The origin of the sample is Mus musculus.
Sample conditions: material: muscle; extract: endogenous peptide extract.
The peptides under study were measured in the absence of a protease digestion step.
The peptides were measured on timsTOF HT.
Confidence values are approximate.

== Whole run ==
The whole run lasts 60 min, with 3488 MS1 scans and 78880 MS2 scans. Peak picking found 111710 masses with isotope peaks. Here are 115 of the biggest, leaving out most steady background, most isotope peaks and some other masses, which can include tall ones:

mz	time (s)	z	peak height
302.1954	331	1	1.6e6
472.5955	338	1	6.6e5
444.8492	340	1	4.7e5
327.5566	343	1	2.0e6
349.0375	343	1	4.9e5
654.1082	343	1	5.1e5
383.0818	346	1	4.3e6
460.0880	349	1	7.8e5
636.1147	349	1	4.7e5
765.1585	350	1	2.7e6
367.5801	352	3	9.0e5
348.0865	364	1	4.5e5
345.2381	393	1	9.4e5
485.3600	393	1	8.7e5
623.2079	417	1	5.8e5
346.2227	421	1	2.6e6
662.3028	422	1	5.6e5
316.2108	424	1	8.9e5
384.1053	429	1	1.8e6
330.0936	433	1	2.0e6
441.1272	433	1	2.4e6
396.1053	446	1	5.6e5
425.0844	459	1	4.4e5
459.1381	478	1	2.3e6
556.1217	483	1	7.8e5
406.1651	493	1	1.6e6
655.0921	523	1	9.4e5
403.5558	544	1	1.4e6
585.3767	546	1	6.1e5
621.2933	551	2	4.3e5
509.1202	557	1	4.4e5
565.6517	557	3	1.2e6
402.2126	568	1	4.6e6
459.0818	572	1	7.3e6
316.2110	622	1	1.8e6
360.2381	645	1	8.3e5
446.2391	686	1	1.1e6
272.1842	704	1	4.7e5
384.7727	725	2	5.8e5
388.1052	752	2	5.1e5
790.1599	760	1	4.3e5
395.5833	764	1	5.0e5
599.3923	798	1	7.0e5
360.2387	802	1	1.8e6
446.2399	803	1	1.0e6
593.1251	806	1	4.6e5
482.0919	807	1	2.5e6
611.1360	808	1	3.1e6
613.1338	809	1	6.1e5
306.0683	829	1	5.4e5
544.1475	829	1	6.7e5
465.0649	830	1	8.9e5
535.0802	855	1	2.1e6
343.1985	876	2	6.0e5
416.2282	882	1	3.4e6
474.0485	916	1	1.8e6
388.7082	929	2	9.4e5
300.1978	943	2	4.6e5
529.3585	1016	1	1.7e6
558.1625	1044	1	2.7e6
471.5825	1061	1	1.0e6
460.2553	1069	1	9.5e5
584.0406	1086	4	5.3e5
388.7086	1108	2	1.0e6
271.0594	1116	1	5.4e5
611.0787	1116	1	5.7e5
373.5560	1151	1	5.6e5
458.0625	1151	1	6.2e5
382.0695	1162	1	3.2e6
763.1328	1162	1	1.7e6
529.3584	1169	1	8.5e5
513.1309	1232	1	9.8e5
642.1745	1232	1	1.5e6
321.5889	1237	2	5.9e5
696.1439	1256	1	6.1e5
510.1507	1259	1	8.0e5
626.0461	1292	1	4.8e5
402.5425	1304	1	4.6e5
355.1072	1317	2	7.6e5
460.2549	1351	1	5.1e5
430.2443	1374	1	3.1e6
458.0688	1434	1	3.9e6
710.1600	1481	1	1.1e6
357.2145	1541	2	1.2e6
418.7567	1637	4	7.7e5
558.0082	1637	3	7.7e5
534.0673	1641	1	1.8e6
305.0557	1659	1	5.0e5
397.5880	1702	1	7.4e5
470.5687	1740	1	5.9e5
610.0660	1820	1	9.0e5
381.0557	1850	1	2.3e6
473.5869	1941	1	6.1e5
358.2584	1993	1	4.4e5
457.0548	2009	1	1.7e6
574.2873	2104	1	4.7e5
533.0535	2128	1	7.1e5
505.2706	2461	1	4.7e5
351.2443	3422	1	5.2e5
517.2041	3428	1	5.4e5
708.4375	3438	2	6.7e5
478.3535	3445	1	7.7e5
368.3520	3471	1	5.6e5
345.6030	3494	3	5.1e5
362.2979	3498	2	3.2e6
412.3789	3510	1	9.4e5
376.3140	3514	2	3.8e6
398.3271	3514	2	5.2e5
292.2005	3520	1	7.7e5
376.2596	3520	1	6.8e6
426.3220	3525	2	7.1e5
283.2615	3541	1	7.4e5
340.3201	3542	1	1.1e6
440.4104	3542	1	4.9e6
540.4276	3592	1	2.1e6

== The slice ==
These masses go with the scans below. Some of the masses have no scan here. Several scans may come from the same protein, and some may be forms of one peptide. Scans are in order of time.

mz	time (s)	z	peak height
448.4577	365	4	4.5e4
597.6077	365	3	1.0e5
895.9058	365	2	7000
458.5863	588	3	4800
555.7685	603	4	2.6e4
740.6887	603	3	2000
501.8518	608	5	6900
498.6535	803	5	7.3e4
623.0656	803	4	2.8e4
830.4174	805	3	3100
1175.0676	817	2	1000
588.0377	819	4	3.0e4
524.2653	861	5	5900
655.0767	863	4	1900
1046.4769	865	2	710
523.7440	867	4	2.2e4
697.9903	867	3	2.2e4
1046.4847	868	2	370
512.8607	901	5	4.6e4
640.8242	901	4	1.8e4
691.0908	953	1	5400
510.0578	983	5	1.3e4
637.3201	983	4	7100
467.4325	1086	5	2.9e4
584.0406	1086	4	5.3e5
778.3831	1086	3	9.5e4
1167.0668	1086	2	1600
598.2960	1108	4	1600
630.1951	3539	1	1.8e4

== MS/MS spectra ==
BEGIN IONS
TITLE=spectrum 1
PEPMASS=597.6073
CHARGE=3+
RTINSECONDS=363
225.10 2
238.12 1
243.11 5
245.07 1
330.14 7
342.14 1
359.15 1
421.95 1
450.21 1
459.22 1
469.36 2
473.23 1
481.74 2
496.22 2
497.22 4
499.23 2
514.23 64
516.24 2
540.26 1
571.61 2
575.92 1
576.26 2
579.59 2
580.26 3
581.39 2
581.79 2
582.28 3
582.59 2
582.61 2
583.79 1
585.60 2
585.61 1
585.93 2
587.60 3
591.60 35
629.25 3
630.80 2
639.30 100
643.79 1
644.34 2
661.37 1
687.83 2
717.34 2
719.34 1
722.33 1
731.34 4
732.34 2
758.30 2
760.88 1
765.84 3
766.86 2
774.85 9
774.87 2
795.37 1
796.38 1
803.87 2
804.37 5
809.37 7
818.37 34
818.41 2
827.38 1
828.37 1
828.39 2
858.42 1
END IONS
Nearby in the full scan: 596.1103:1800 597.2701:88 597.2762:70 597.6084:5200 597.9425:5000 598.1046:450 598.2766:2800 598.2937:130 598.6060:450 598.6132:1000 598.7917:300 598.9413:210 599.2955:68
Best hit: ARERFSQSAEDPSSSH (secure)
Peaks accounted for:
y2-H2O: 225.10
y2: 243.11
y3: 330.14
b8-NH3^2: 473.23
b8^2: 481.74
y5-H2O: 496.22
y5: 514.23
b10^2: 581.79
precursor-H2O^3: 591.60
y6: 629.25
b11^2: 639.30
b12^2: 687.83
b13-H2O^2: 722.33
b13^2: 731.34
y7: 758.30
b14-H2O^2: 765.84
b14^2: 774.85
b15-H2O^2: 809.37
b15^2: 818.37
b7-NH3: 858.42

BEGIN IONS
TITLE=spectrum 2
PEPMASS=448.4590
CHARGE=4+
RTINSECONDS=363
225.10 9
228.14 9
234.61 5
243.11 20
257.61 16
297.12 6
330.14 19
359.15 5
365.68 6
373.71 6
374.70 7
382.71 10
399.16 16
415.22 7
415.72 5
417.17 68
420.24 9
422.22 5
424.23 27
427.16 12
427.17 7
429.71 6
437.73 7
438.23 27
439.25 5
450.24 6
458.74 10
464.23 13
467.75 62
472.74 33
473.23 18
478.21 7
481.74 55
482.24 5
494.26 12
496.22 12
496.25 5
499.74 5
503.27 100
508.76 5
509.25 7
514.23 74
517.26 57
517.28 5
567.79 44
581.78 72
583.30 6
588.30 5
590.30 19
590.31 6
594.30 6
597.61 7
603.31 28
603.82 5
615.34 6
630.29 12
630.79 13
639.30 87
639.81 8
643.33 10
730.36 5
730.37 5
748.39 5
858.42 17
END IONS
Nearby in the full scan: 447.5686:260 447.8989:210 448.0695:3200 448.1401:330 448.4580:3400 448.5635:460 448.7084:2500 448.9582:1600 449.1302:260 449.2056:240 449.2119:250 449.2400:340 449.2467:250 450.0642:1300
The same neutral mass as scan 1, at another charge and at about the same time. Shared peaks include scan 1's b8^2, b10^2, b11^2, y2, y3 and y5.
Best hit: ARERFSQSAEDPSSSH (secure)
Peaks accounted for:
y2-H2O: 225.10
y2: 243.11
y5^2: 257.61
y3: 330.14
internal PSSS: 359.15
b6-NH3^2: 365.68
y4-H2O: 399.16
y4: 417.17
b7-NH3^2: 429.71
b7^2: 438.23
b8-H2O^2: 472.74
b8-NH3^2: 473.23
b8^2: 481.74
y5-H2O: 496.22
y5: 514.23
b9^2: 517.26
b10^2: 581.78
precursor^3: 597.61
b11-H2O^2: 630.29
b11-H2O^2 M+1: 630.79
b11^2: 639.30
b5-NH3: 643.33
b6-NH3: 730.36
b7-NH3: 858.42

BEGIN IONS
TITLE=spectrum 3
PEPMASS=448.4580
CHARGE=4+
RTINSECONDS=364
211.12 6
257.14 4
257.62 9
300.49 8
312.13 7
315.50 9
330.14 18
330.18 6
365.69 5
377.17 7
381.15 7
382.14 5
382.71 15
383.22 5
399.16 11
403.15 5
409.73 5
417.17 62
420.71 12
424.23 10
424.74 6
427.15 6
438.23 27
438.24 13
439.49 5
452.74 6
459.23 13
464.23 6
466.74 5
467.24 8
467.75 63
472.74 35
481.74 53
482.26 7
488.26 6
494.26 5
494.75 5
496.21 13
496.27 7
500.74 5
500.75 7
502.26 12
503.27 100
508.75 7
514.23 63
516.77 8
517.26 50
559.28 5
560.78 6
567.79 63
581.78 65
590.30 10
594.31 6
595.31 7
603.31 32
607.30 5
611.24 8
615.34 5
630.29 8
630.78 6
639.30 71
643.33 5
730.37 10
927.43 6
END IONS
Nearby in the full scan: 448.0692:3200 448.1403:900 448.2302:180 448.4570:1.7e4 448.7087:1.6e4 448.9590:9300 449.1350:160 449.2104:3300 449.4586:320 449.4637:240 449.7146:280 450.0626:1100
Same neutral mass as scan 1, at another charge and at about the same time. Recurring here: scan 1's b8^2, b10^2, b11^2, y3 and y5.
Best hit: ARERFSQSAEDPSSSH (secure)
Peaks accounted for:
b2-NH3: 211.12
b4^2: 257.14
y5^2: 257.62
y3-H2O: 312.13
y3: 330.14
y4-H2O: 399.16
y4: 417.17
b7^2: 438.23
b8-H2O^2: 472.74
b8^2: 481.74
y5-H2O: 496.21
b4-NH3: 496.27
b9-NH3^2: 508.75
y5: 514.23
b9^2: 517.26
b10^2: 581.78
y6-H2O: 611.24
b11-H2O^2: 630.29
b11-NH3^2: 630.78
b11^2: 639.30
b5-NH3: 643.33
b6-NH3: 730.37

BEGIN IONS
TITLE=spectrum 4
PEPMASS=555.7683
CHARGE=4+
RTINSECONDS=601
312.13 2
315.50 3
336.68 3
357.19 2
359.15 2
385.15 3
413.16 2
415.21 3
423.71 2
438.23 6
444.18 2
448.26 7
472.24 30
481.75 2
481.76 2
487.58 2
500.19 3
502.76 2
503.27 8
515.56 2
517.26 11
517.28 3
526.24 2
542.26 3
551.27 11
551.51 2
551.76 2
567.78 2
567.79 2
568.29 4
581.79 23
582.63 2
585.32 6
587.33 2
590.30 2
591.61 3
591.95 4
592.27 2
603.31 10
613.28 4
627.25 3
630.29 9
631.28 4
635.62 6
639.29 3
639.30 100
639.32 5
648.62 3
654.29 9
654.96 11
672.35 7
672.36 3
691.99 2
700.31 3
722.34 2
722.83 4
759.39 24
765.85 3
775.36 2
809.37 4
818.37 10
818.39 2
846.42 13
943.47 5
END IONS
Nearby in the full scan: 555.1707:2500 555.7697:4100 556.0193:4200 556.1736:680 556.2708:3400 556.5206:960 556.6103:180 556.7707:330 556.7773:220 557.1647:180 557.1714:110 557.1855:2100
Relative to scan 2, the neutral mass is about 429.24 Da heavier. Recurring here: scan 2's b7^2, b8^2, b9^2, b10^2 and b11^2. Shifted by that mass, divided by the ion's charge: that scan's y2 to 672.35 (y6 here), y3 to 759.39 (y7 here), y4 to 846.42 (y8 here), y5 to 943.47 (y9 here), y5^2 to 472.24 (y9^2 here).
Best hit: ARERFSQSAEDPSSSHMGIK (secure)
Peaks accounted for:
internal SSH: 312.13
y6^2: 336.68
b3: 357.19
internal PSSS: 359.15
y8^2: 423.71
b7^2: 438.23
y4: 448.26
y9^2: 472.24
b8^2: 481.75
b9^2: 517.26
precursor-H2O^4: 551.27
precursor-NH3^4: 551.51
precursor-NH3^4 M+1: 551.76
y5-NH3: 568.29
b10^2: 581.79
y5: 585.32
b16^3: 591.61
b11-H2O^2: 630.29
b11^2: 639.30
b18^3: 654.29
y6: 672.35
b19^3: 691.99
b13-H2O^2: 722.34
b13-NH3^2: 722.83
y7: 759.39
b14-H2O^2: 765.85
b15-H2O^2: 809.37
b15^2: 818.37
y8: 846.42
y9: 943.47

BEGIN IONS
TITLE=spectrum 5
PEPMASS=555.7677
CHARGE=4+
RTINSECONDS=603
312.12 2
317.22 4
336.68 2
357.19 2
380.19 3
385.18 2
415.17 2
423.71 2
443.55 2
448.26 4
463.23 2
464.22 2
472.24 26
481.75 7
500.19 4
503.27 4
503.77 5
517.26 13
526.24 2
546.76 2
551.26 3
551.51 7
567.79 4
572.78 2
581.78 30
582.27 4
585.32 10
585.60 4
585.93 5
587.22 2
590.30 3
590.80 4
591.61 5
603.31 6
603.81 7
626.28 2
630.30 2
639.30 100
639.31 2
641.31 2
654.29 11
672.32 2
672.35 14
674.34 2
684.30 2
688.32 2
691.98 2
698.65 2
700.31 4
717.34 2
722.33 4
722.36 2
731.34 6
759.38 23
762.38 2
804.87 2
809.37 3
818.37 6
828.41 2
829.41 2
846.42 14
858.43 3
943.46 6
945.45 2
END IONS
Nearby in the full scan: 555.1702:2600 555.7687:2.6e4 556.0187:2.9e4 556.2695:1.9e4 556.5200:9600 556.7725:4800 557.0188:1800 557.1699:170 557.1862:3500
Same precursor as scan 4 and at about the same time. The peaks in common include that scan's y5, y6, y6^2, y7, y8, y8^2, y9 and y9^2.
Best hit: ARERFSQSAEDPSSSHMGIK (secure)
Peaks accounted for:
y3: 317.22
y6^2: 336.68
b3: 357.19
y7^2: 380.19
y8^2: 423.71
y4: 448.26
y9-H2O^2: 463.23
y9^2: 472.24
b8^2: 481.75
b9^2: 517.26
precursor-H2O^4: 551.26
precursor-NH3^4: 551.51
b10-H2O^2: 572.78
b10^2: 581.78
y5: 585.32
b16^3: 591.61
b11-H2O^2: 630.30
b11^2: 639.30
b18^3: 654.29
y6: 672.35
b19^3: 691.98
b13-H2O^2: 722.33
b13^2: 731.34
y7: 759.38
b15-H2O^2: 809.37
b15^2: 818.37
y8-H2O: 828.41
y8: 846.42
b7-NH3: 858.43
y9: 943.46
b8-NH3: 945.45

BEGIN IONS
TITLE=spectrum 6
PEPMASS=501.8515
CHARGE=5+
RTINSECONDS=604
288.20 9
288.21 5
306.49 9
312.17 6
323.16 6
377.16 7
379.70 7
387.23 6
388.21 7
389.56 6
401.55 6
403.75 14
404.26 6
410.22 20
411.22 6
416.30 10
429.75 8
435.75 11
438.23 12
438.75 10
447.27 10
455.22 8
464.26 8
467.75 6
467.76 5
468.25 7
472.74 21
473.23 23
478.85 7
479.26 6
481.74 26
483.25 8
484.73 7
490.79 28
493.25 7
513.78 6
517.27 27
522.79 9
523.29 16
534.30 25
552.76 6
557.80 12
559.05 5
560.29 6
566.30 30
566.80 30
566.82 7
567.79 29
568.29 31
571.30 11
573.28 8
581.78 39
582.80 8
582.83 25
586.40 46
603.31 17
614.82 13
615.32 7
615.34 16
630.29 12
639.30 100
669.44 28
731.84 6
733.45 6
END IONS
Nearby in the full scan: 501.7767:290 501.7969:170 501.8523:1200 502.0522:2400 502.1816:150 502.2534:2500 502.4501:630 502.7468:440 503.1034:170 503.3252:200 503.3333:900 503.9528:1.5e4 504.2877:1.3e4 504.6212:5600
Against scan 4, the neutral mass is about 285.18 Da heavier. The peaks in common include that scan's b7^2, b8^2, b9^2, b10^2 and b11^2. Shifted by that mass, divided by the ion's charge: scan 4's y4 to 733.45 (y6 here), y6^2 to 479.26 (y8^2 here), y8^2 to 566.30 (y10^2 here), y9^2 to 614.82 (y11^2 here).
Best hit: ARERFSQSAEDPSSSHM[Oxidation]GIKIR (secure)
Peaks accounted for:
y2: 288.20
y7-CH4SO^2: 403.75
y11^3: 410.22
y3: 416.30
y7^2: 435.75
b7^2: 438.23
y8-CH4SO^2: 447.27
b8-H2O^2: 472.74
b8-NH3^2: 473.23
y8^2: 479.26
b8^2: 481.74
y9-CH4SO^2: 490.79
y9-H2O^2: 513.78
b9^2: 517.27
y9^2: 522.79
y10-CH4SO^2: 534.30
y10-NH3^2: 557.80
y10^2: 566.30
y10^2 M+1: 566.80
b10-NH3^2: 573.28
b10^2: 581.78
y11-CH4SO^2: 582.83
y5: 586.40
y11^2: 614.82
b11-H2O^2: 630.29
b11^2: 639.30
y6-CH4SO: 669.44
y6: 733.45

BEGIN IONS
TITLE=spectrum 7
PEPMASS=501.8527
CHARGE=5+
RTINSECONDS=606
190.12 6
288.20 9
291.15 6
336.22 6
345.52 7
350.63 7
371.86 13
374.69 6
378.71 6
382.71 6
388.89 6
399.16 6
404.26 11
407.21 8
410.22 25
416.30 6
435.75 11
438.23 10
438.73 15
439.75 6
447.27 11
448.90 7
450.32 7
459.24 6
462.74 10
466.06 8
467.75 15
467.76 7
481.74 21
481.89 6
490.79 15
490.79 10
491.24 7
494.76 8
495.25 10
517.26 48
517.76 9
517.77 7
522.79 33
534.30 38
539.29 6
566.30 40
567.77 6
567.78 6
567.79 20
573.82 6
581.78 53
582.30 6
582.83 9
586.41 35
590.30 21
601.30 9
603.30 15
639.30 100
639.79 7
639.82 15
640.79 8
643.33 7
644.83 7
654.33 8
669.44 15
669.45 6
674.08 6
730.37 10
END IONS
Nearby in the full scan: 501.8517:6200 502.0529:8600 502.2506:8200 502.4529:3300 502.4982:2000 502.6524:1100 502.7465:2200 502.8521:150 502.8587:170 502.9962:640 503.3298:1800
Same precursor as scan 6 and at about the same time. Shared peaks include that scan's b11^2, y2, y3, y5, y7^2, y9^2, y10^2 and y11^3.
Best hit: ARERFSQSAEDPSSSHM[Oxidation]GIKIR (secure)
Peaks accounted for:
y2: 288.20
internal SSSH: 399.16
y11^3: 410.22
y3: 416.30
y7^2: 435.75
b7^2: 438.23
b8^2: 481.74
y9-CH4SO^2: 490.79
b9^2: 517.26
y9^2: 522.79
y10-CH4SO^2: 534.30
y10^2: 566.30
b10^2: 581.78
y5: 586.41
b11^2: 639.30
b5-NH3: 643.33
b6-NH3: 730.37

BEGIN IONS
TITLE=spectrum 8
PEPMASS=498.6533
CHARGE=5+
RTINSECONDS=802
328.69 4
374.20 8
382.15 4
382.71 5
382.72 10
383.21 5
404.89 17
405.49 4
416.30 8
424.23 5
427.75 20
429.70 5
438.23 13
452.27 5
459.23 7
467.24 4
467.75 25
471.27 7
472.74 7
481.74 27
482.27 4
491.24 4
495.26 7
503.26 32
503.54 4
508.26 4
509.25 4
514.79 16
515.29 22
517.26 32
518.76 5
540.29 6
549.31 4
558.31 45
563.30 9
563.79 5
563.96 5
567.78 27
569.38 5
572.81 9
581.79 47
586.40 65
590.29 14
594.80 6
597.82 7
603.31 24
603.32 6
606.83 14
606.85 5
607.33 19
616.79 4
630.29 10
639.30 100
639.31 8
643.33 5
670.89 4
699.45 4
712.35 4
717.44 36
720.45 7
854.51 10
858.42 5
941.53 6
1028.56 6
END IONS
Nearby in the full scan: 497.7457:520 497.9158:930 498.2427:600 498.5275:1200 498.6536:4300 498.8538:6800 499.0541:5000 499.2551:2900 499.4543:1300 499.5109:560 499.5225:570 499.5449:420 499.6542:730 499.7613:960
Compared with scan 6, this peptide measures about 15.99 Da lighter. The peaks in common include scan 6's b7^2, b8^2, b9^2, b10^2, b11^2, y3 and y5. Moved by the same mass, divided by the ion's charge: scan 6's y6 to 717.44, y7^2 to 427.75, y8^2 to 471.27, y9^2 to 514.79, y10^2 to 558.31.
Best hit: ARERFSQSAEDPSSSHMGIKIR (secure)
Peaks accounted for:
b6^2: 374.20
y11^3: 404.89
y3: 416.30
y7^2: 427.75
b7^2: 438.23
y8^2: 471.27
b8-H2O^2: 472.74
b8^2: 481.74
b9-H2O^2: 508.26
y9^2: 514.79
b9^2: 517.26
y10^2: 558.31
y5-NH3: 569.38
b10^2: 581.79
y5: 586.40
y11-H2O^2: 597.82
y11^2: 606.83
y11^2 M+1: 607.33
b11-H2O^2: 630.29
b11^2: 639.30
b5-NH3: 643.33
y6: 717.44
y7: 854.51
b7-NH3: 858.42
y8: 941.53
y9: 1028.56

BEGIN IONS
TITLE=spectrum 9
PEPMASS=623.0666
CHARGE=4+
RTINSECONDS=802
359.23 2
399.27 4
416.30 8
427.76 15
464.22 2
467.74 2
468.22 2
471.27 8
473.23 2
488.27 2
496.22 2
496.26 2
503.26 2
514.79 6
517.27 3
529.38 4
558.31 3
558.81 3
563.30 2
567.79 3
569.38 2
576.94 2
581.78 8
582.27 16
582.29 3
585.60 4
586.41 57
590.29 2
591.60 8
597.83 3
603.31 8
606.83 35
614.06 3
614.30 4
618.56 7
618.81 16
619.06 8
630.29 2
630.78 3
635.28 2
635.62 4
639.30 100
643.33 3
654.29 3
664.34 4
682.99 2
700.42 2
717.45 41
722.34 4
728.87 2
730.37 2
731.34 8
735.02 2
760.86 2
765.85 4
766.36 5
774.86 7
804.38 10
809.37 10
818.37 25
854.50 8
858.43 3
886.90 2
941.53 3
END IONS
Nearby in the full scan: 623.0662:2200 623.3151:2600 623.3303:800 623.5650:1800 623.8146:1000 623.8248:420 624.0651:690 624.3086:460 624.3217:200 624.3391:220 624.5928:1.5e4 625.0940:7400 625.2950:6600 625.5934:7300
Same neutral mass as scan 8, in a different charge state and at about the same time. The peaks in common include scan 8's y6, y7, y7^2, y8, y8^2, y9^2, y10^2 and y11^2.
Best hit: ARERFSQSAEDPSSSHMGIKIR (secure)
Peaks accounted for:
y6^2: 359.23
y3-NH3: 399.27
y3: 416.30
y7^2: 427.76
y8^2: 471.27
b8-NH3^2: 473.23
internal PSSSH: 496.22
b4-NH3: 496.26
y9^2: 514.79
b9^2: 517.27
y4: 529.38
y10^2: 558.31
y10^2 M+1: 558.81
y5-NH3: 569.38
b10^2: 581.78
y5: 586.41
b16^3: 591.60
y11-H2O^2: 597.83
y11^2: 606.83
precursor-H2O^4: 618.56
precursor-NH3^4: 618.81
precursor-NH3^4 M+1: 619.06
b11-H2O^2: 630.29
b11-NH3^2: 630.78
b17^3: 635.28
b17^3 M+1: 635.62
b11^2: 639.30
b5-NH3: 643.33
b18^3: 654.29
y12^2: 664.34
y6-NH3: 700.42
y6: 717.45
b13-H2O^2: 722.34
y13^2: 728.87
b6-NH3: 730.37
b13^2: 731.34
b14-H2O^2: 765.85
b14-H2O^2 M+1: 766.36
b14^2: 774.86
b15-H2O^2: 809.37
b15^2: 818.37
y7: 854.50
b7-NH3: 858.43
b16^2: 886.90
y8: 941.53

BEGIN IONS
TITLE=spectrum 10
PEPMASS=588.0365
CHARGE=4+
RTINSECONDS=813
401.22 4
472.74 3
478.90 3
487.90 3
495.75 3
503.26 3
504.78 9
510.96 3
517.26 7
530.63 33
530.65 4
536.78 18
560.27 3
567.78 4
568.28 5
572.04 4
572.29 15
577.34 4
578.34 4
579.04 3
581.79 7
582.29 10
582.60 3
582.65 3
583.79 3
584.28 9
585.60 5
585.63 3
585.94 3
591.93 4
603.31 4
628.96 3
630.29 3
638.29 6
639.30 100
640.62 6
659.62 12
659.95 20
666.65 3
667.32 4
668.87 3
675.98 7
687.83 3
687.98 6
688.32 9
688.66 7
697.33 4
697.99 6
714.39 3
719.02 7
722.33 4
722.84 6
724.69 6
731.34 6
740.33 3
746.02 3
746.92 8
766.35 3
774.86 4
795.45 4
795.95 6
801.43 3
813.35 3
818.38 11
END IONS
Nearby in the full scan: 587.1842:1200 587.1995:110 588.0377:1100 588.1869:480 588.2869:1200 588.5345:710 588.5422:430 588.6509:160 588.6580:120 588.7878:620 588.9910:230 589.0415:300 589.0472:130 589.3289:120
Compared with scan 6, this peptide measures about 156.10 Da lighter. Recurring here: that scan's b9^2, b10^2 and b11^2. Moved by the same mass, divided by the ion's charge: scan 6's y6 to 577.34 (y5 here), y11^2 to 536.78 (y10^2 here).
Best hit: ARERFSQSAEDPSSSHM[Oxidation]GIKI (secure)
Peaks accounted for:
y7^2: 401.22
b8-H2O^2: 472.74
b13^3: 487.90
y10-CH4SO^2: 504.78
b9^2: 517.26
y10^2: 536.78
precursor-CH4SO^4: 572.04
y5: 577.34
b10^2: 581.79
b10^2 M+1: 582.29
precursor-NH3^4: 583.79
b11-H2O^2: 630.29
b11^2: 639.30
b17^3: 640.62
b18^3: 659.62
b18^3 M+1: 659.95
b12^2: 687.83
b19^3: 697.33
y6: 714.39
b13-H2O^2: 722.33
b13-NH3^2: 722.84
b13^2: 731.34
b14-NH3^2: 766.35
b14^2: 774.86
y7: 801.43
b15^2: 818.38

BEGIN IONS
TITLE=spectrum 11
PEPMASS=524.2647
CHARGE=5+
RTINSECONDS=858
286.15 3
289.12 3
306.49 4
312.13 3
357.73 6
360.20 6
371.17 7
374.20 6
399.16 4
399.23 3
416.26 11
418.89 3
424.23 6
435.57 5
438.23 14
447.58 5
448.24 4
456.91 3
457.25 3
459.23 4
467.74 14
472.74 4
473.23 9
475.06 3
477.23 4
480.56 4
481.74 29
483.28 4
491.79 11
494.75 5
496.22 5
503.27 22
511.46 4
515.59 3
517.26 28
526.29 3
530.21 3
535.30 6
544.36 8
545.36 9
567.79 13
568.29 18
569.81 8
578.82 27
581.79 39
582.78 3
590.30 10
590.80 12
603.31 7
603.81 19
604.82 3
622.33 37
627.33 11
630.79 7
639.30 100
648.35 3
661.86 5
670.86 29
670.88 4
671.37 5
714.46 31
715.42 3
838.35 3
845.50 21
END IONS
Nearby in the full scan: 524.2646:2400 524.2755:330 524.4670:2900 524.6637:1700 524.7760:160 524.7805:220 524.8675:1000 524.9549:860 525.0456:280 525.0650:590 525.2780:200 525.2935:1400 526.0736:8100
Against scan 9, this peptide measures about 128.05 Da heavier. The peaks in common include that scan's b9^2, b10^2 and b11^2. Shifted by that mass, divided by the ion's charge: that scan's y3 to 544.36 (y5 here), y5 to 714.46 (y7 here), y6 to 845.50 (y8 here), y7^2 to 491.79 (y9^2 here), y8^2 to 535.30 (y10^2 here).
Best hit: ARERFSQSAEDPSSSHMGIKIRAG (secure)
Peaks accounted for:
y3-NH3: 286.15
internal SSH: 312.13
y7^2: 357.73
b6^2: 374.20
internal SSSH: 399.16
y4-NH3: 399.23
y4: 416.26
b7^2: 438.23
y13^3: 447.58
b8-H2O^2: 472.74
b8-NH3^2: 473.23
b8^2: 481.74
y9^2: 491.79
b9^2: 517.26
y10-H2O^2: 526.29
y10^2: 535.30
y5: 544.36
y11-H2O^2: 569.81
y11^2: 578.82
b10^2: 581.79
y12^2: 622.33
b11-NH3^2: 630.79
b11^2: 639.30
y13-H2O^2: 661.86
y13^2: 670.86
y7: 714.46
y8: 845.50

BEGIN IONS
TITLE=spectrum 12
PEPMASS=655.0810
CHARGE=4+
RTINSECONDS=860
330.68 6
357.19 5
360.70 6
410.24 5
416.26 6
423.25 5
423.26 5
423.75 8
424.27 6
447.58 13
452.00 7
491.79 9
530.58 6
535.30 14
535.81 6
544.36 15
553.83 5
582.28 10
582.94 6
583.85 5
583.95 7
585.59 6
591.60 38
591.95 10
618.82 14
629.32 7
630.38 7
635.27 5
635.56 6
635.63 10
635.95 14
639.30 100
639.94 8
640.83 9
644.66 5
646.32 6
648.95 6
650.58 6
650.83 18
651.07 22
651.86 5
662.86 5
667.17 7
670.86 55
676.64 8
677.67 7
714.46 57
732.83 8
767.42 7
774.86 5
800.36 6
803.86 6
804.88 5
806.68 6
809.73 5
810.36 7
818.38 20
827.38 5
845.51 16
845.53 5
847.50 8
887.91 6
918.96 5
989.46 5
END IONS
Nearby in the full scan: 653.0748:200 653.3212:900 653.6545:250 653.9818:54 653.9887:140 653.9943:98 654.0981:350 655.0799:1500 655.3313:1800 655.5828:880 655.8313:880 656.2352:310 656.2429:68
Same neutral mass as scan 11, at another charge and at about the same time. Recurring here: scan 11's y4, y5, y7, y8, y9^2, y10^2, y13^2 and y13^3.
Best hit: ARERFSQSAEDPSSSHMGIKIRAG (probable)
Peaks accounted for:
b5^2: 330.68
b3: 357.19
y4: 416.26
y8^2: 423.25
y13^3: 447.58
y9^2: 491.79
y10^2: 535.30
y5: 544.36
b16^3: 591.60
b11^2: 639.30
precursor-H2O^4: 650.58
precursor-NH3^4: 650.83
precursor-NH3^4 M+1: 651.07
y13^2: 670.86
y7: 714.46
b14^2: 774.86
b15^2: 818.38
y8: 845.51

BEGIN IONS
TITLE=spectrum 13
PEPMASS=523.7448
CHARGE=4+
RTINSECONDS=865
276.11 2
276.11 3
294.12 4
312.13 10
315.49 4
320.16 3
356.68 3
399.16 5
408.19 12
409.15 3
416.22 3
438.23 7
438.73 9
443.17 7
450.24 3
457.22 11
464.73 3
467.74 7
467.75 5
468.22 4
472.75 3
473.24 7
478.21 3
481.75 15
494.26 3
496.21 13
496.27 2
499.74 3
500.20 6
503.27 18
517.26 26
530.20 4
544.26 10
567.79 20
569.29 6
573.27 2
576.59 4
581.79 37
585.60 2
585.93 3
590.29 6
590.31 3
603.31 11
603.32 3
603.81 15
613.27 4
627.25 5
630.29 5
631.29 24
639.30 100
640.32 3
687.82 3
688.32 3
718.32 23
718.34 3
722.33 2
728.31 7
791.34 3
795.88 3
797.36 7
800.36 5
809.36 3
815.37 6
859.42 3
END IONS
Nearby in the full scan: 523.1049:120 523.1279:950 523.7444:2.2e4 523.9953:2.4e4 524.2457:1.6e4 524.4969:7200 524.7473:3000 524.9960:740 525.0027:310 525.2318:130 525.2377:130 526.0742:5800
Compared with scan 5, this peptide measures about 128.09 Da lighter. Recurring here: scan 5's b8^2, b9^2, b10^2 and b11^2. Moved by the same mass: that scan's y4 to 320.16 (y3 here), y5 to 457.22 (y4 here), y6 to 544.26 (y5 here), y7 to 631.29 (y6 here), y8 to 718.32 (y7 here).
Best hit: ARERFSQSAEDPSSSHMGI (secure)
Peaks accounted for:
y3: 320.16
internal SSSH: 399.16
y8^2: 408.19
b7^2: 438.23
internal SSHM: 443.17
y4: 457.22
b8-NH3^2: 473.24
b8^2: 481.75
internal PSSSH: 496.21
b9^2: 517.26
y5: 544.26
b10-NH3^2: 573.27
b10^2: 581.79
y6-H2O: 613.27
internal PSSSHM: 627.25
b11-H2O^2: 630.29
y6: 631.29
b11^2: 639.30
b12^2: 687.82
b12^2 M+1: 688.32
y7: 718.32
b13-H2O^2: 722.33
y8-H2O: 797.36
b15-H2O^2: 809.36
y8: 815.37

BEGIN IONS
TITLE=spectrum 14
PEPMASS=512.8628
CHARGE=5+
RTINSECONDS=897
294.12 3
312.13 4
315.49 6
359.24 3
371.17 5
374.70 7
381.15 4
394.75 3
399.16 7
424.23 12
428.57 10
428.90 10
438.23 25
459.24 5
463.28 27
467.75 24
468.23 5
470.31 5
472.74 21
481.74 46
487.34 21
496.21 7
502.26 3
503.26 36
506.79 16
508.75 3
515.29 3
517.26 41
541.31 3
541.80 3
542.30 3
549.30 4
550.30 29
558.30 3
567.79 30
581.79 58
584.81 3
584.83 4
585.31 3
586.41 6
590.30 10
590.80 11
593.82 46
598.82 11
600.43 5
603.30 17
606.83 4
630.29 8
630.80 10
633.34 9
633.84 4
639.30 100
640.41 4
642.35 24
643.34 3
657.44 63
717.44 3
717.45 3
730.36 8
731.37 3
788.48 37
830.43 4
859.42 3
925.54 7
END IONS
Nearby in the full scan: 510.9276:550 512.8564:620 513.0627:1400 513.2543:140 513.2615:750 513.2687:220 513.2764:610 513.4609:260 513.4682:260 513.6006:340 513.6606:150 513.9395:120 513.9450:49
Relative to scan 11, this peptide measures about 57.01 Da lighter. Recurring here: that scan's b7^2, b8^2, b9^2, b10^2 and b11^2. Shifted by that mass, divided by the ion's charge: that scan's y5 to 487.34 (y4 here), y7 to 657.44 (y6 here), y8 to 788.48 (y7 here), y9^2 to 463.28 (y8^2 here), y10^2 to 506.79 (y9^2 here).
Best hit: ARERFSQSAEDPSSSHMGIKIRA (secure)
Peaks accounted for:
internal SSH: 312.13
y3: 359.24
y7^2: 394.75
y12^3: 428.57
y12^3 M+1: 428.90
b7^2: 438.23
y8^2: 463.28
y4-NH3: 470.31
b8-H2O^2: 472.74
b8^2: 481.74
y4: 487.34
y9^2: 506.79
b9-NH3^2: 508.75
b9^2: 517.26
y10-H2O^2: 541.31
y10^2: 550.30
b10^2: 581.79
y11-H2O^2: 584.81
y11-NH3^2: 585.31
y11^2: 593.82
y5: 600.43
b11-H2O^2: 630.29
b11-H2O^2 M+1: 630.80
y12-H2O^2: 633.34
y12-NH3^2: 633.84
b11^2: 639.30
y6-NH3: 640.41
y12^2: 642.35
y6: 657.44
b6-NH3: 730.36
y7: 788.48
y8: 925.54

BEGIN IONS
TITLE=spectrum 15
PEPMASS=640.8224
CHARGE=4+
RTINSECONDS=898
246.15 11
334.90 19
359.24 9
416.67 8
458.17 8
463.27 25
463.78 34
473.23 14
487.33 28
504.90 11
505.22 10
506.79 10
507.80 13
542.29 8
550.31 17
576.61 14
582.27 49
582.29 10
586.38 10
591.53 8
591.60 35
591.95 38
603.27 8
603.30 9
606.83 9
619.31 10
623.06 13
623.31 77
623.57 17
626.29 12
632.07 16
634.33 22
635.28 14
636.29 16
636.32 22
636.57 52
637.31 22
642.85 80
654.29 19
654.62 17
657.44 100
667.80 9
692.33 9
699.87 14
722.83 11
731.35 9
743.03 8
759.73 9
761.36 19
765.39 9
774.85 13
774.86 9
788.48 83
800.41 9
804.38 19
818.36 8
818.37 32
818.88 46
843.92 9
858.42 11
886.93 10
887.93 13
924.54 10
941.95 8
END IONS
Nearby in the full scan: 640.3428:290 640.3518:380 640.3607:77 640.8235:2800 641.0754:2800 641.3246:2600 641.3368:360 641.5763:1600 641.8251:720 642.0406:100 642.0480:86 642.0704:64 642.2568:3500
The same neutral mass as scan 14, in a different charge state and at about the same time. Shared peaks include that scan's y3, y4, y6, y7, y8^2, y9^2 and y10^2.
Best hit: ARERFSQSAEDPSSSHMGIKIRA (probable)
Peaks accounted for:
y2: 246.15
y3: 359.24
y8^2: 463.27
b8-NH3^2: 473.23
y4: 487.33
y9^2: 506.79
y10^2: 550.31
b16^3: 591.60
y22^4: 623.06
b17^3: 635.28
precursor-H2O^4: 636.32
precursor-NH3^4: 636.57
b18^3: 654.29
y6: 657.44
y13^2: 699.87
b13-NH3^2: 722.83
b13^2: 731.35
b14^2: 774.85
y7: 788.48
b15^2: 818.37
b15^2 M+1: 818.88
b7-NH3: 858.42
y18-H2O^2: 941.95

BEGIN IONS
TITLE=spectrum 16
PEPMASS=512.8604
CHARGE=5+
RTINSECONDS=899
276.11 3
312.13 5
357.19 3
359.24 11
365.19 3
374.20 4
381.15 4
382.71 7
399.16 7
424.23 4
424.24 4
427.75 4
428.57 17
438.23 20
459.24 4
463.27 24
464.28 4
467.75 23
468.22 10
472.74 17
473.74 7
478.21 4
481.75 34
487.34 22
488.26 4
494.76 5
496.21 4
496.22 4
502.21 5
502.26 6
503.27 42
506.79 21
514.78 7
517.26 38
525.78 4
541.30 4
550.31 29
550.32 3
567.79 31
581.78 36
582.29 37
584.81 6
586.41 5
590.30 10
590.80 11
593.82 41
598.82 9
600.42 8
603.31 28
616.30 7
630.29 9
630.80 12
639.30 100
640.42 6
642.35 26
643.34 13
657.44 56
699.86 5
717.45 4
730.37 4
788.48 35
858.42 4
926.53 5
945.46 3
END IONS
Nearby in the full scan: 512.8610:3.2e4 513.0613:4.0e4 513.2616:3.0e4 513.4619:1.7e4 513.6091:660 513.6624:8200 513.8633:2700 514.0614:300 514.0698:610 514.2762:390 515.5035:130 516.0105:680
Same neutral mass as scan 15, at another charge and at about the same time. The peaks in common include that scan's y3, y4, y6, y7, y8^2, y9^2, y10^2 and y13^2.
Best hit: ARERFSQSAEDPSSSHMGIKIRA (secure)
Peaks accounted for:
internal SSH: 312.13
b3: 357.19
y3: 359.24
b6-H2O^2: 365.19
b6^2: 374.20
internal SSSH: 399.16
y12^3: 428.57
b7^2: 438.23
y8^2: 463.27
b8-H2O^2: 472.74
b8^2: 481.75
y4: 487.34
y9^2: 506.79
b9^2: 517.26
y10-H2O^2: 541.30
y10^2: 550.31
b10^2: 581.78
b10^2 M+1: 582.29
y11-H2O^2: 584.81
y11^2: 593.82
y5: 600.42
b11-H2O^2: 630.29
b11-H2O^2 M+1: 630.80
b11^2: 639.30
y6-NH3: 640.42
y12^2: 642.35
y6: 657.44
y13^2: 699.86
b6-NH3: 730.37
y7: 788.48
b7-NH3: 858.42
b8-NH3: 945.46

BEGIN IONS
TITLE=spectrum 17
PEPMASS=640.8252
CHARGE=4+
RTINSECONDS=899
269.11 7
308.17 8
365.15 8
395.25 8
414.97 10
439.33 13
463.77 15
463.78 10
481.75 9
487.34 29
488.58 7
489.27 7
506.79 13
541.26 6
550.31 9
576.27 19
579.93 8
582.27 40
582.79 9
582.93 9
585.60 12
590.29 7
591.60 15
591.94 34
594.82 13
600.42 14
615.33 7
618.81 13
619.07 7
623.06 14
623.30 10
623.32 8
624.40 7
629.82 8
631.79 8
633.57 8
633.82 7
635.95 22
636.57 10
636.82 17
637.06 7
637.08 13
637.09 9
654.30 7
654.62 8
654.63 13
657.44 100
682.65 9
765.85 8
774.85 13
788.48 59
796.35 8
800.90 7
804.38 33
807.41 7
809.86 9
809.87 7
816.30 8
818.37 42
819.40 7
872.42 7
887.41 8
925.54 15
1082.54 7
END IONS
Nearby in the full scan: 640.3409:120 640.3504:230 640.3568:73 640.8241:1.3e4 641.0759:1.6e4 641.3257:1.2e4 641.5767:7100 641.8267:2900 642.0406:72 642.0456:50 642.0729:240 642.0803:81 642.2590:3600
The same neutral mass as scan 14, at another charge and at about the same time. Shared peaks include scan 14's b8^2, y4, y5, y6, y7, y8, y9^2 and y10^2.
Best hit: ARERFSQSAEDPSSSHMGIKIRA (probable)
Peaks accounted for:
b8^2: 481.75
y4: 487.34
y9^2: 506.79
y10^2: 550.31
b16^3: 591.60
y5: 600.42
y22^4: 623.06
precursor-NH3^4: 636.57
precursor-NH3^4 M+1: 636.82
b18^3: 654.30
b18^3 M+1: 654.63
y6: 657.44
b14-H2O^2: 765.85
b14^2: 774.85
y7: 788.48
b15-NH3^2: 809.86
b15^2: 818.37
y8: 925.54

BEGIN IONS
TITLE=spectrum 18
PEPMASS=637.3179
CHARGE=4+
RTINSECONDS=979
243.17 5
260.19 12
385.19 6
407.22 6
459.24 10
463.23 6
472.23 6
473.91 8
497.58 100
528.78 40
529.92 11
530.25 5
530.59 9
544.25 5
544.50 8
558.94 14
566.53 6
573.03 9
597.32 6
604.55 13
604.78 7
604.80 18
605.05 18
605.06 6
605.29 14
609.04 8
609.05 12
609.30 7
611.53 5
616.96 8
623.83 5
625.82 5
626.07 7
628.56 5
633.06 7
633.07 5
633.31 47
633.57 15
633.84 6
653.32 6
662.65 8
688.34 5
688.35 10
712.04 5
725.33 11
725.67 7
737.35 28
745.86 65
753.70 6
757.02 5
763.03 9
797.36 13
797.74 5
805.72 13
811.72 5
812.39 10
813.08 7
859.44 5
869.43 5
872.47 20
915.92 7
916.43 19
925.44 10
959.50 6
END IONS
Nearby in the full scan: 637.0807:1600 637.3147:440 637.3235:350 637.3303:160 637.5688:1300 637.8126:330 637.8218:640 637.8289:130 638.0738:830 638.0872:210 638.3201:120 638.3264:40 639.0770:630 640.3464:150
Best hit: RGARERFSQSAEDPSSSHMGIKI (probable)
Peaks accounted for:
y2-NH3: 243.17
y2: 260.19
b12^3: 459.24
b13^3: 497.58
y10^2: 528.78
b14^3: 529.92
b15^3: 558.94
b17^3: 616.96
b11^2: 623.83
precursor-NH3^4: 633.06
b18^3: 662.65
b12^2: 688.35
b20^3: 725.33
b13-NH3^2: 737.35
b13^2: 745.86
b21^3: 763.03
b22^3: 805.72
y8: 872.47
b17-H2O^2: 915.92
b17-NH3^2: 916.43
y9: 959.50

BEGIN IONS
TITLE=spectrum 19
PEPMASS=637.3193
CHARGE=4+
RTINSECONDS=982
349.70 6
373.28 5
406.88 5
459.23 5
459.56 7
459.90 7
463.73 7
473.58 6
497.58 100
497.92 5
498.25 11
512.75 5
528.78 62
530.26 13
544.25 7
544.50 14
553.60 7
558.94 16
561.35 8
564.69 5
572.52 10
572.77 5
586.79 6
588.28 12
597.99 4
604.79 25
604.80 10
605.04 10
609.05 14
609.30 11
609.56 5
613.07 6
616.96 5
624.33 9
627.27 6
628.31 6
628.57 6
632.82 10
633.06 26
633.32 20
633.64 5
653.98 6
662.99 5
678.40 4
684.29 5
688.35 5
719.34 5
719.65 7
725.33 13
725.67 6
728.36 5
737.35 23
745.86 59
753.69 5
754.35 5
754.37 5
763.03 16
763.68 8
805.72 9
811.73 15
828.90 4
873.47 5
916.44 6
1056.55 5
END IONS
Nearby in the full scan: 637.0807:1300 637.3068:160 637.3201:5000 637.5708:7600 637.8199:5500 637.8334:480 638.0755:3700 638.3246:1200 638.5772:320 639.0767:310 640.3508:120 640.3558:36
Same precursor as scan 18 and at about the same time. The peaks in common include scan 18's b13^2, b13^3, b15^3, b17^3, b20^3, b21^3, b22^3 and y10^2.
Best hit: RGARERFSQSAEDPSSSHMGIKI (probable)
Peaks accounted for:
y6^2: 349.70
y3: 373.28
b12^3: 459.23
b13^3: 497.58
y10^2: 528.78
b15^3: 558.94
y5: 561.35
b17^3: 616.96
precursor-H2O^4: 632.82
precursor-NH3^4: 633.06
precursor-NH3^4 M+1: 633.32
b12^2: 688.35
b20^3: 725.33
b13-NH3^2: 737.35
b13^2: 745.86
b21^3: 763.03
b22^3: 805.72
b15-H2O^2: 828.90
b7: 873.47
b17-NH3^2: 916.44
y10: 1056.55

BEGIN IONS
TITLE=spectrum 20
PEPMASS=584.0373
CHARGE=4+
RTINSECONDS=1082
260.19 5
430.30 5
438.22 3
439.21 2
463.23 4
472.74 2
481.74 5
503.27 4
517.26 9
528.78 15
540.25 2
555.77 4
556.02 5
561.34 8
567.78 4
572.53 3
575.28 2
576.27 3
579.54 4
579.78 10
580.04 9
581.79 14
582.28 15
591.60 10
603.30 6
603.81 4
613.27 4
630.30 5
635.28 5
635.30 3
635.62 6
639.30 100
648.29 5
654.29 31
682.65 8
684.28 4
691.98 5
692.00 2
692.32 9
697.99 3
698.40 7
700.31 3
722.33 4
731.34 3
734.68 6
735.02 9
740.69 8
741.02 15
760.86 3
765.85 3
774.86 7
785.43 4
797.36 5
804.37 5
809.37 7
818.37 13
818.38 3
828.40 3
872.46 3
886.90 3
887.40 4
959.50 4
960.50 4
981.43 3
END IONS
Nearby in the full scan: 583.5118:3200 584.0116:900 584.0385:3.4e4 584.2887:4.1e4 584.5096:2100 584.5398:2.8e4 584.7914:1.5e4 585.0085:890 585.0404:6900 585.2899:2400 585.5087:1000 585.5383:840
Compared with scan 10, this peptide measures about 16.00 Da lighter. Recurring here: scan 10's b9^2, b10^2, b11^2, b13^2, b14^2 and b15^2. Shifted by that mass, divided by the ion's charge: that scan's b17^3 to 635.28, b18^3 to 654.29, b19^3 to 691.98, y5 to 561.34, y6 to 698.40.
Best hit: ARERFSQSAEDPSSSHMGIKI (secure)
Peaks accounted for:
y2: 260.19
y4: 430.30
b7^2: 438.22
internal HMGI: 439.21
b8-H2O^2: 472.74
b8^2: 481.74
b9^2: 517.26
y10^2: 528.78
y5: 561.34
precursor-H2O^4: 579.54
precursor-NH3^4: 579.78
precursor-NH3^4 M+1: 580.04
b10^2: 581.79
b16^3: 591.60
b11-H2O^2: 630.30
b17^3: 635.28
b17^3 M+1: 635.62
b11^2: 639.30
b18^3: 654.29
b19^3: 691.98
b19^3 M+1: 692.32
y6: 698.40
b13-H2O^2: 722.33
b13^2: 731.34
b20^3: 734.68
b20^3 M+1: 735.02
b14-H2O^2: 765.85
b14^2: 774.86
y7: 785.43
b15-H2O^2: 809.37
b15^2: 818.37
y8: 872.46
b16^2: 886.90
b16^2 M+1: 887.40
y9: 959.50
y9 M+1: 960.50

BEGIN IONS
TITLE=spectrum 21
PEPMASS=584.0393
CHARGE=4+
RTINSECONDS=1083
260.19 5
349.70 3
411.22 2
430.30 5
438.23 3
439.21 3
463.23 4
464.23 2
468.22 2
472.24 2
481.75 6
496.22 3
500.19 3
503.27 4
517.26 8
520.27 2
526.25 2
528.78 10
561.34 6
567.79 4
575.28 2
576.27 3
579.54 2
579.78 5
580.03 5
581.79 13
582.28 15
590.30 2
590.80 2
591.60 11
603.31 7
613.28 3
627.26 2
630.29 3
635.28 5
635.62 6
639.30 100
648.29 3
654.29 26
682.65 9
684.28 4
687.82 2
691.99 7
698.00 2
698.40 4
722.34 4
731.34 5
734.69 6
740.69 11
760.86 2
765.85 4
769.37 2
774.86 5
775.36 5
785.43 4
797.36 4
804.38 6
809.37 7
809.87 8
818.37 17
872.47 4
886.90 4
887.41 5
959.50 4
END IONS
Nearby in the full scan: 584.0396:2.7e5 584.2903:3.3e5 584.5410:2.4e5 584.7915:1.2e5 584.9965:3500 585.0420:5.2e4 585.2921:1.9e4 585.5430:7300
The same precursor as scan 20 and at about the same time. The peaks in common include scan 20's y2, y4, y5, y6, y7, y8, y9 and y10^2.
Best hit: ARERFSQSAEDPSSSHMGIKI (secure)
Peaks accounted for:
y2: 260.19
y6^2: 349.70
y4: 430.30
b7^2: 438.23
internal HMGI: 439.21
b8^2: 481.75
internal PSSSH: 496.22
b9^2: 517.26
y10^2: 528.78
y5: 561.34
precursor-H2O^4: 579.54
precursor-NH3^4: 579.78
precursor-NH3^4 M+1: 580.03
b10^2: 581.79
b16^3: 591.60
internal PSSSHM: 627.26
b11-H2O^2: 630.29
b17^3: 635.28
b17^3 M+1: 635.62
b11^2: 639.30
b18^3: 654.29
b12^2: 687.82
b19^3: 691.99
y6: 698.40
b13-H2O^2: 722.34
b13^2: 731.34
b20^3: 734.69
b14-H2O^2: 765.85
b14^2: 774.86
b14^2 M+1: 775.36
y7: 785.43
b15-H2O^2: 809.37
b15-H2O^2 M+1: 809.87
b15^2: 818.37
y8: 872.47
b16^2: 886.90
b16^2 M+1: 887.41
y9: 959.50

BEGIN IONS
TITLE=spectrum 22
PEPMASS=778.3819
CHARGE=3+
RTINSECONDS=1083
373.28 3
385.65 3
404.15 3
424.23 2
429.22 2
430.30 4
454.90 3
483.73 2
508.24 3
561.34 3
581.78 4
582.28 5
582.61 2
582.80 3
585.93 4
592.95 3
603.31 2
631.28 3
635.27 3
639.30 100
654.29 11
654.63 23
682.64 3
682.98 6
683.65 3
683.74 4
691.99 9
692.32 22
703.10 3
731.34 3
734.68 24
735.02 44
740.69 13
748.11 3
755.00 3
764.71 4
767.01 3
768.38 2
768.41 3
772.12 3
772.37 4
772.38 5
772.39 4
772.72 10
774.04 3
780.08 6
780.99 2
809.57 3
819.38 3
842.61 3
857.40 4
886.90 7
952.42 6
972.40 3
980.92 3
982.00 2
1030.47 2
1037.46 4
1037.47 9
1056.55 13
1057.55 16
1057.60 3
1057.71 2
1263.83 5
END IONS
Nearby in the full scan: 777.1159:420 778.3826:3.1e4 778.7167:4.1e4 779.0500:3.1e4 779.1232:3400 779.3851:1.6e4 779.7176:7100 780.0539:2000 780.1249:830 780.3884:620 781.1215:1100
Same neutral mass as scan 20, at another charge and at about the same time. Recurring here: that scan's b10^2, b11^2, b13^2, b16^2, y4 and y5.
Best hit: ARERFSQSAEDPSSSHMGIKI (probable)
Peaks accounted for:
y3: 373.28
b7-H2O^2: 429.22
y4: 430.30
y5: 561.34
b10^2: 581.78
b10^2 M+1: 582.28
b11^2: 639.30
b13^2: 731.34
y7-NH3: 768.41
precursor-H2O^3: 772.38
precursor-H2O^3 M+1: 772.72
b16^2: 886.90
b17^2: 952.42
b18^2: 980.92
b19^2: 1037.47
y10: 1056.55
y10 M+1: 1057.55

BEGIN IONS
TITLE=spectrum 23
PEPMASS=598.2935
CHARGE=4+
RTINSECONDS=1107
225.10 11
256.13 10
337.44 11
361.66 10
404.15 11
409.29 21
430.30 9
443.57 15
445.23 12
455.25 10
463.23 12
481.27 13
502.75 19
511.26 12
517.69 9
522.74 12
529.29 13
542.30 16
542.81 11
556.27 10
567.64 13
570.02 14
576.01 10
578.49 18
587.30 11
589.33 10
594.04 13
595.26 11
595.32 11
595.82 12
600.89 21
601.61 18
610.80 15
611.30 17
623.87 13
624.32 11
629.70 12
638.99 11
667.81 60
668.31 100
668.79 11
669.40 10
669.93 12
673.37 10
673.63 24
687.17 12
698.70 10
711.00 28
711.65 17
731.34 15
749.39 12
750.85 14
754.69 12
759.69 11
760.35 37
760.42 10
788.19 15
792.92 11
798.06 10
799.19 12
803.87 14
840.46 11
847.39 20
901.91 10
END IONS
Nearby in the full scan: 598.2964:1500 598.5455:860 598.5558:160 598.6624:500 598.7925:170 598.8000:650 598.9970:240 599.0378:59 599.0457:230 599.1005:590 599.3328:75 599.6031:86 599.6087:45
Against scan 21, the neutral mass is about 57.02 Da heavier. The peaks in common include that scan's y4. Shifted by that mass, divided by the ion's charge: that scan's b11^2 to 667.81 (b12^2 here), b19^3 to 711.00 (b20^3 here).
Best hit: GARERFSQSAEDPSSSHMGIKI (uncertain)
Peaks accounted for:
y4: 430.30
precursor-NH3^4: 594.04
b12^2: 667.81
b20^3: 711.00
b14-H2O^2: 750.85
y20^3: 754.69
y17-H2O^2: 901.91

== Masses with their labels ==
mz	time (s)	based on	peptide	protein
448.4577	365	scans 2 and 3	ARERFSQSAEDPSSSH	Svs5
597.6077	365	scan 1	ARERFSQSAEDPSSSH	Svs5
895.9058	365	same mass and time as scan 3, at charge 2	ARERFSQSAEDPSSSH	Svs5
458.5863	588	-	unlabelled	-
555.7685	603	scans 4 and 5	ARERFSQSAEDPSSSHMGIK	Svs5
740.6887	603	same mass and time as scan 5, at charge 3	ARERFSQSAEDPSSSHMGIK	Svs5
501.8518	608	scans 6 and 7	ARERFSQSAEDPSSSHM[Oxidation]GIKIR	Svs5
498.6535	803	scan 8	ARERFSQSAEDPSSSHMGIKIR	Svs5
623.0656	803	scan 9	ARERFSQSAEDPSSSHMGIKIR	Svs5
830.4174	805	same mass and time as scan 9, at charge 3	ARERFSQSAEDPSSSHMGIKIR	Svs5
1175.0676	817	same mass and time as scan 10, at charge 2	ARERFSQSAEDPSSSHM[Oxidation]GIKI	Svs5
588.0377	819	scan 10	ARERFSQSAEDPSSSHM[Oxidation]GIKI	Svs5
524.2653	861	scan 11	ARERFSQSAEDPSSSHMGIKIRAG	Svs5
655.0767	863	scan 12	ARERFSQSAEDPSSSHMGIKIRAG	Svs5
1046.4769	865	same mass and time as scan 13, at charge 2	ARERFSQSAEDPSSSHMGI	Svs5
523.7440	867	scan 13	ARERFSQSAEDPSSSHMGI	Svs5
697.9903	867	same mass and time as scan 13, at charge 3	ARERFSQSAEDPSSSHMGI	Svs5
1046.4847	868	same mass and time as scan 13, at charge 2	ARERFSQSAEDPSSSHMGI	Svs5
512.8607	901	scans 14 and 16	ARERFSQSAEDPSSSHMGIKIRA	Svs5
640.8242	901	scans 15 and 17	ARERFSQSAEDPSSSHMGIKIRA	Svs5
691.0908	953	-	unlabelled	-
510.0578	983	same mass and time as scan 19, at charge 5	RGARERFSQSAEDPSSSHMGIKI	Svs5
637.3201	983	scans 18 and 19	RGARERFSQSAEDPSSSHMGIKI	Svs5
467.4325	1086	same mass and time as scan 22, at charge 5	ARERFSQSAEDPSSSHMGIKI	Svs5
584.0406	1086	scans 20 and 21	ARERFSQSAEDPSSSHMGIKI	Svs5
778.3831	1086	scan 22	ARERFSQSAEDPSSSHMGIKI	Svs5
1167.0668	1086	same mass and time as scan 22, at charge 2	ARERFSQSAEDPSSSHMGIKI	Svs5
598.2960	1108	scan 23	GARERFSQSAEDPSSSHMGIKI (uncertain)	Svs5, if the peptide is right
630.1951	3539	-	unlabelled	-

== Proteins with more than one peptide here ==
- Scans 1, 2, 3, 4, 5, 6, 7, 8, 9, 10, 11, 12, 13, 14, 15, 16, 17, 18, 19, 20, 21 and 22: 8 peptides of Seminal vesicle secretory protein 5 (Svs5, P30933). These scans cover residues 20-45 of its 122 residues. Scan 23 may belong here too.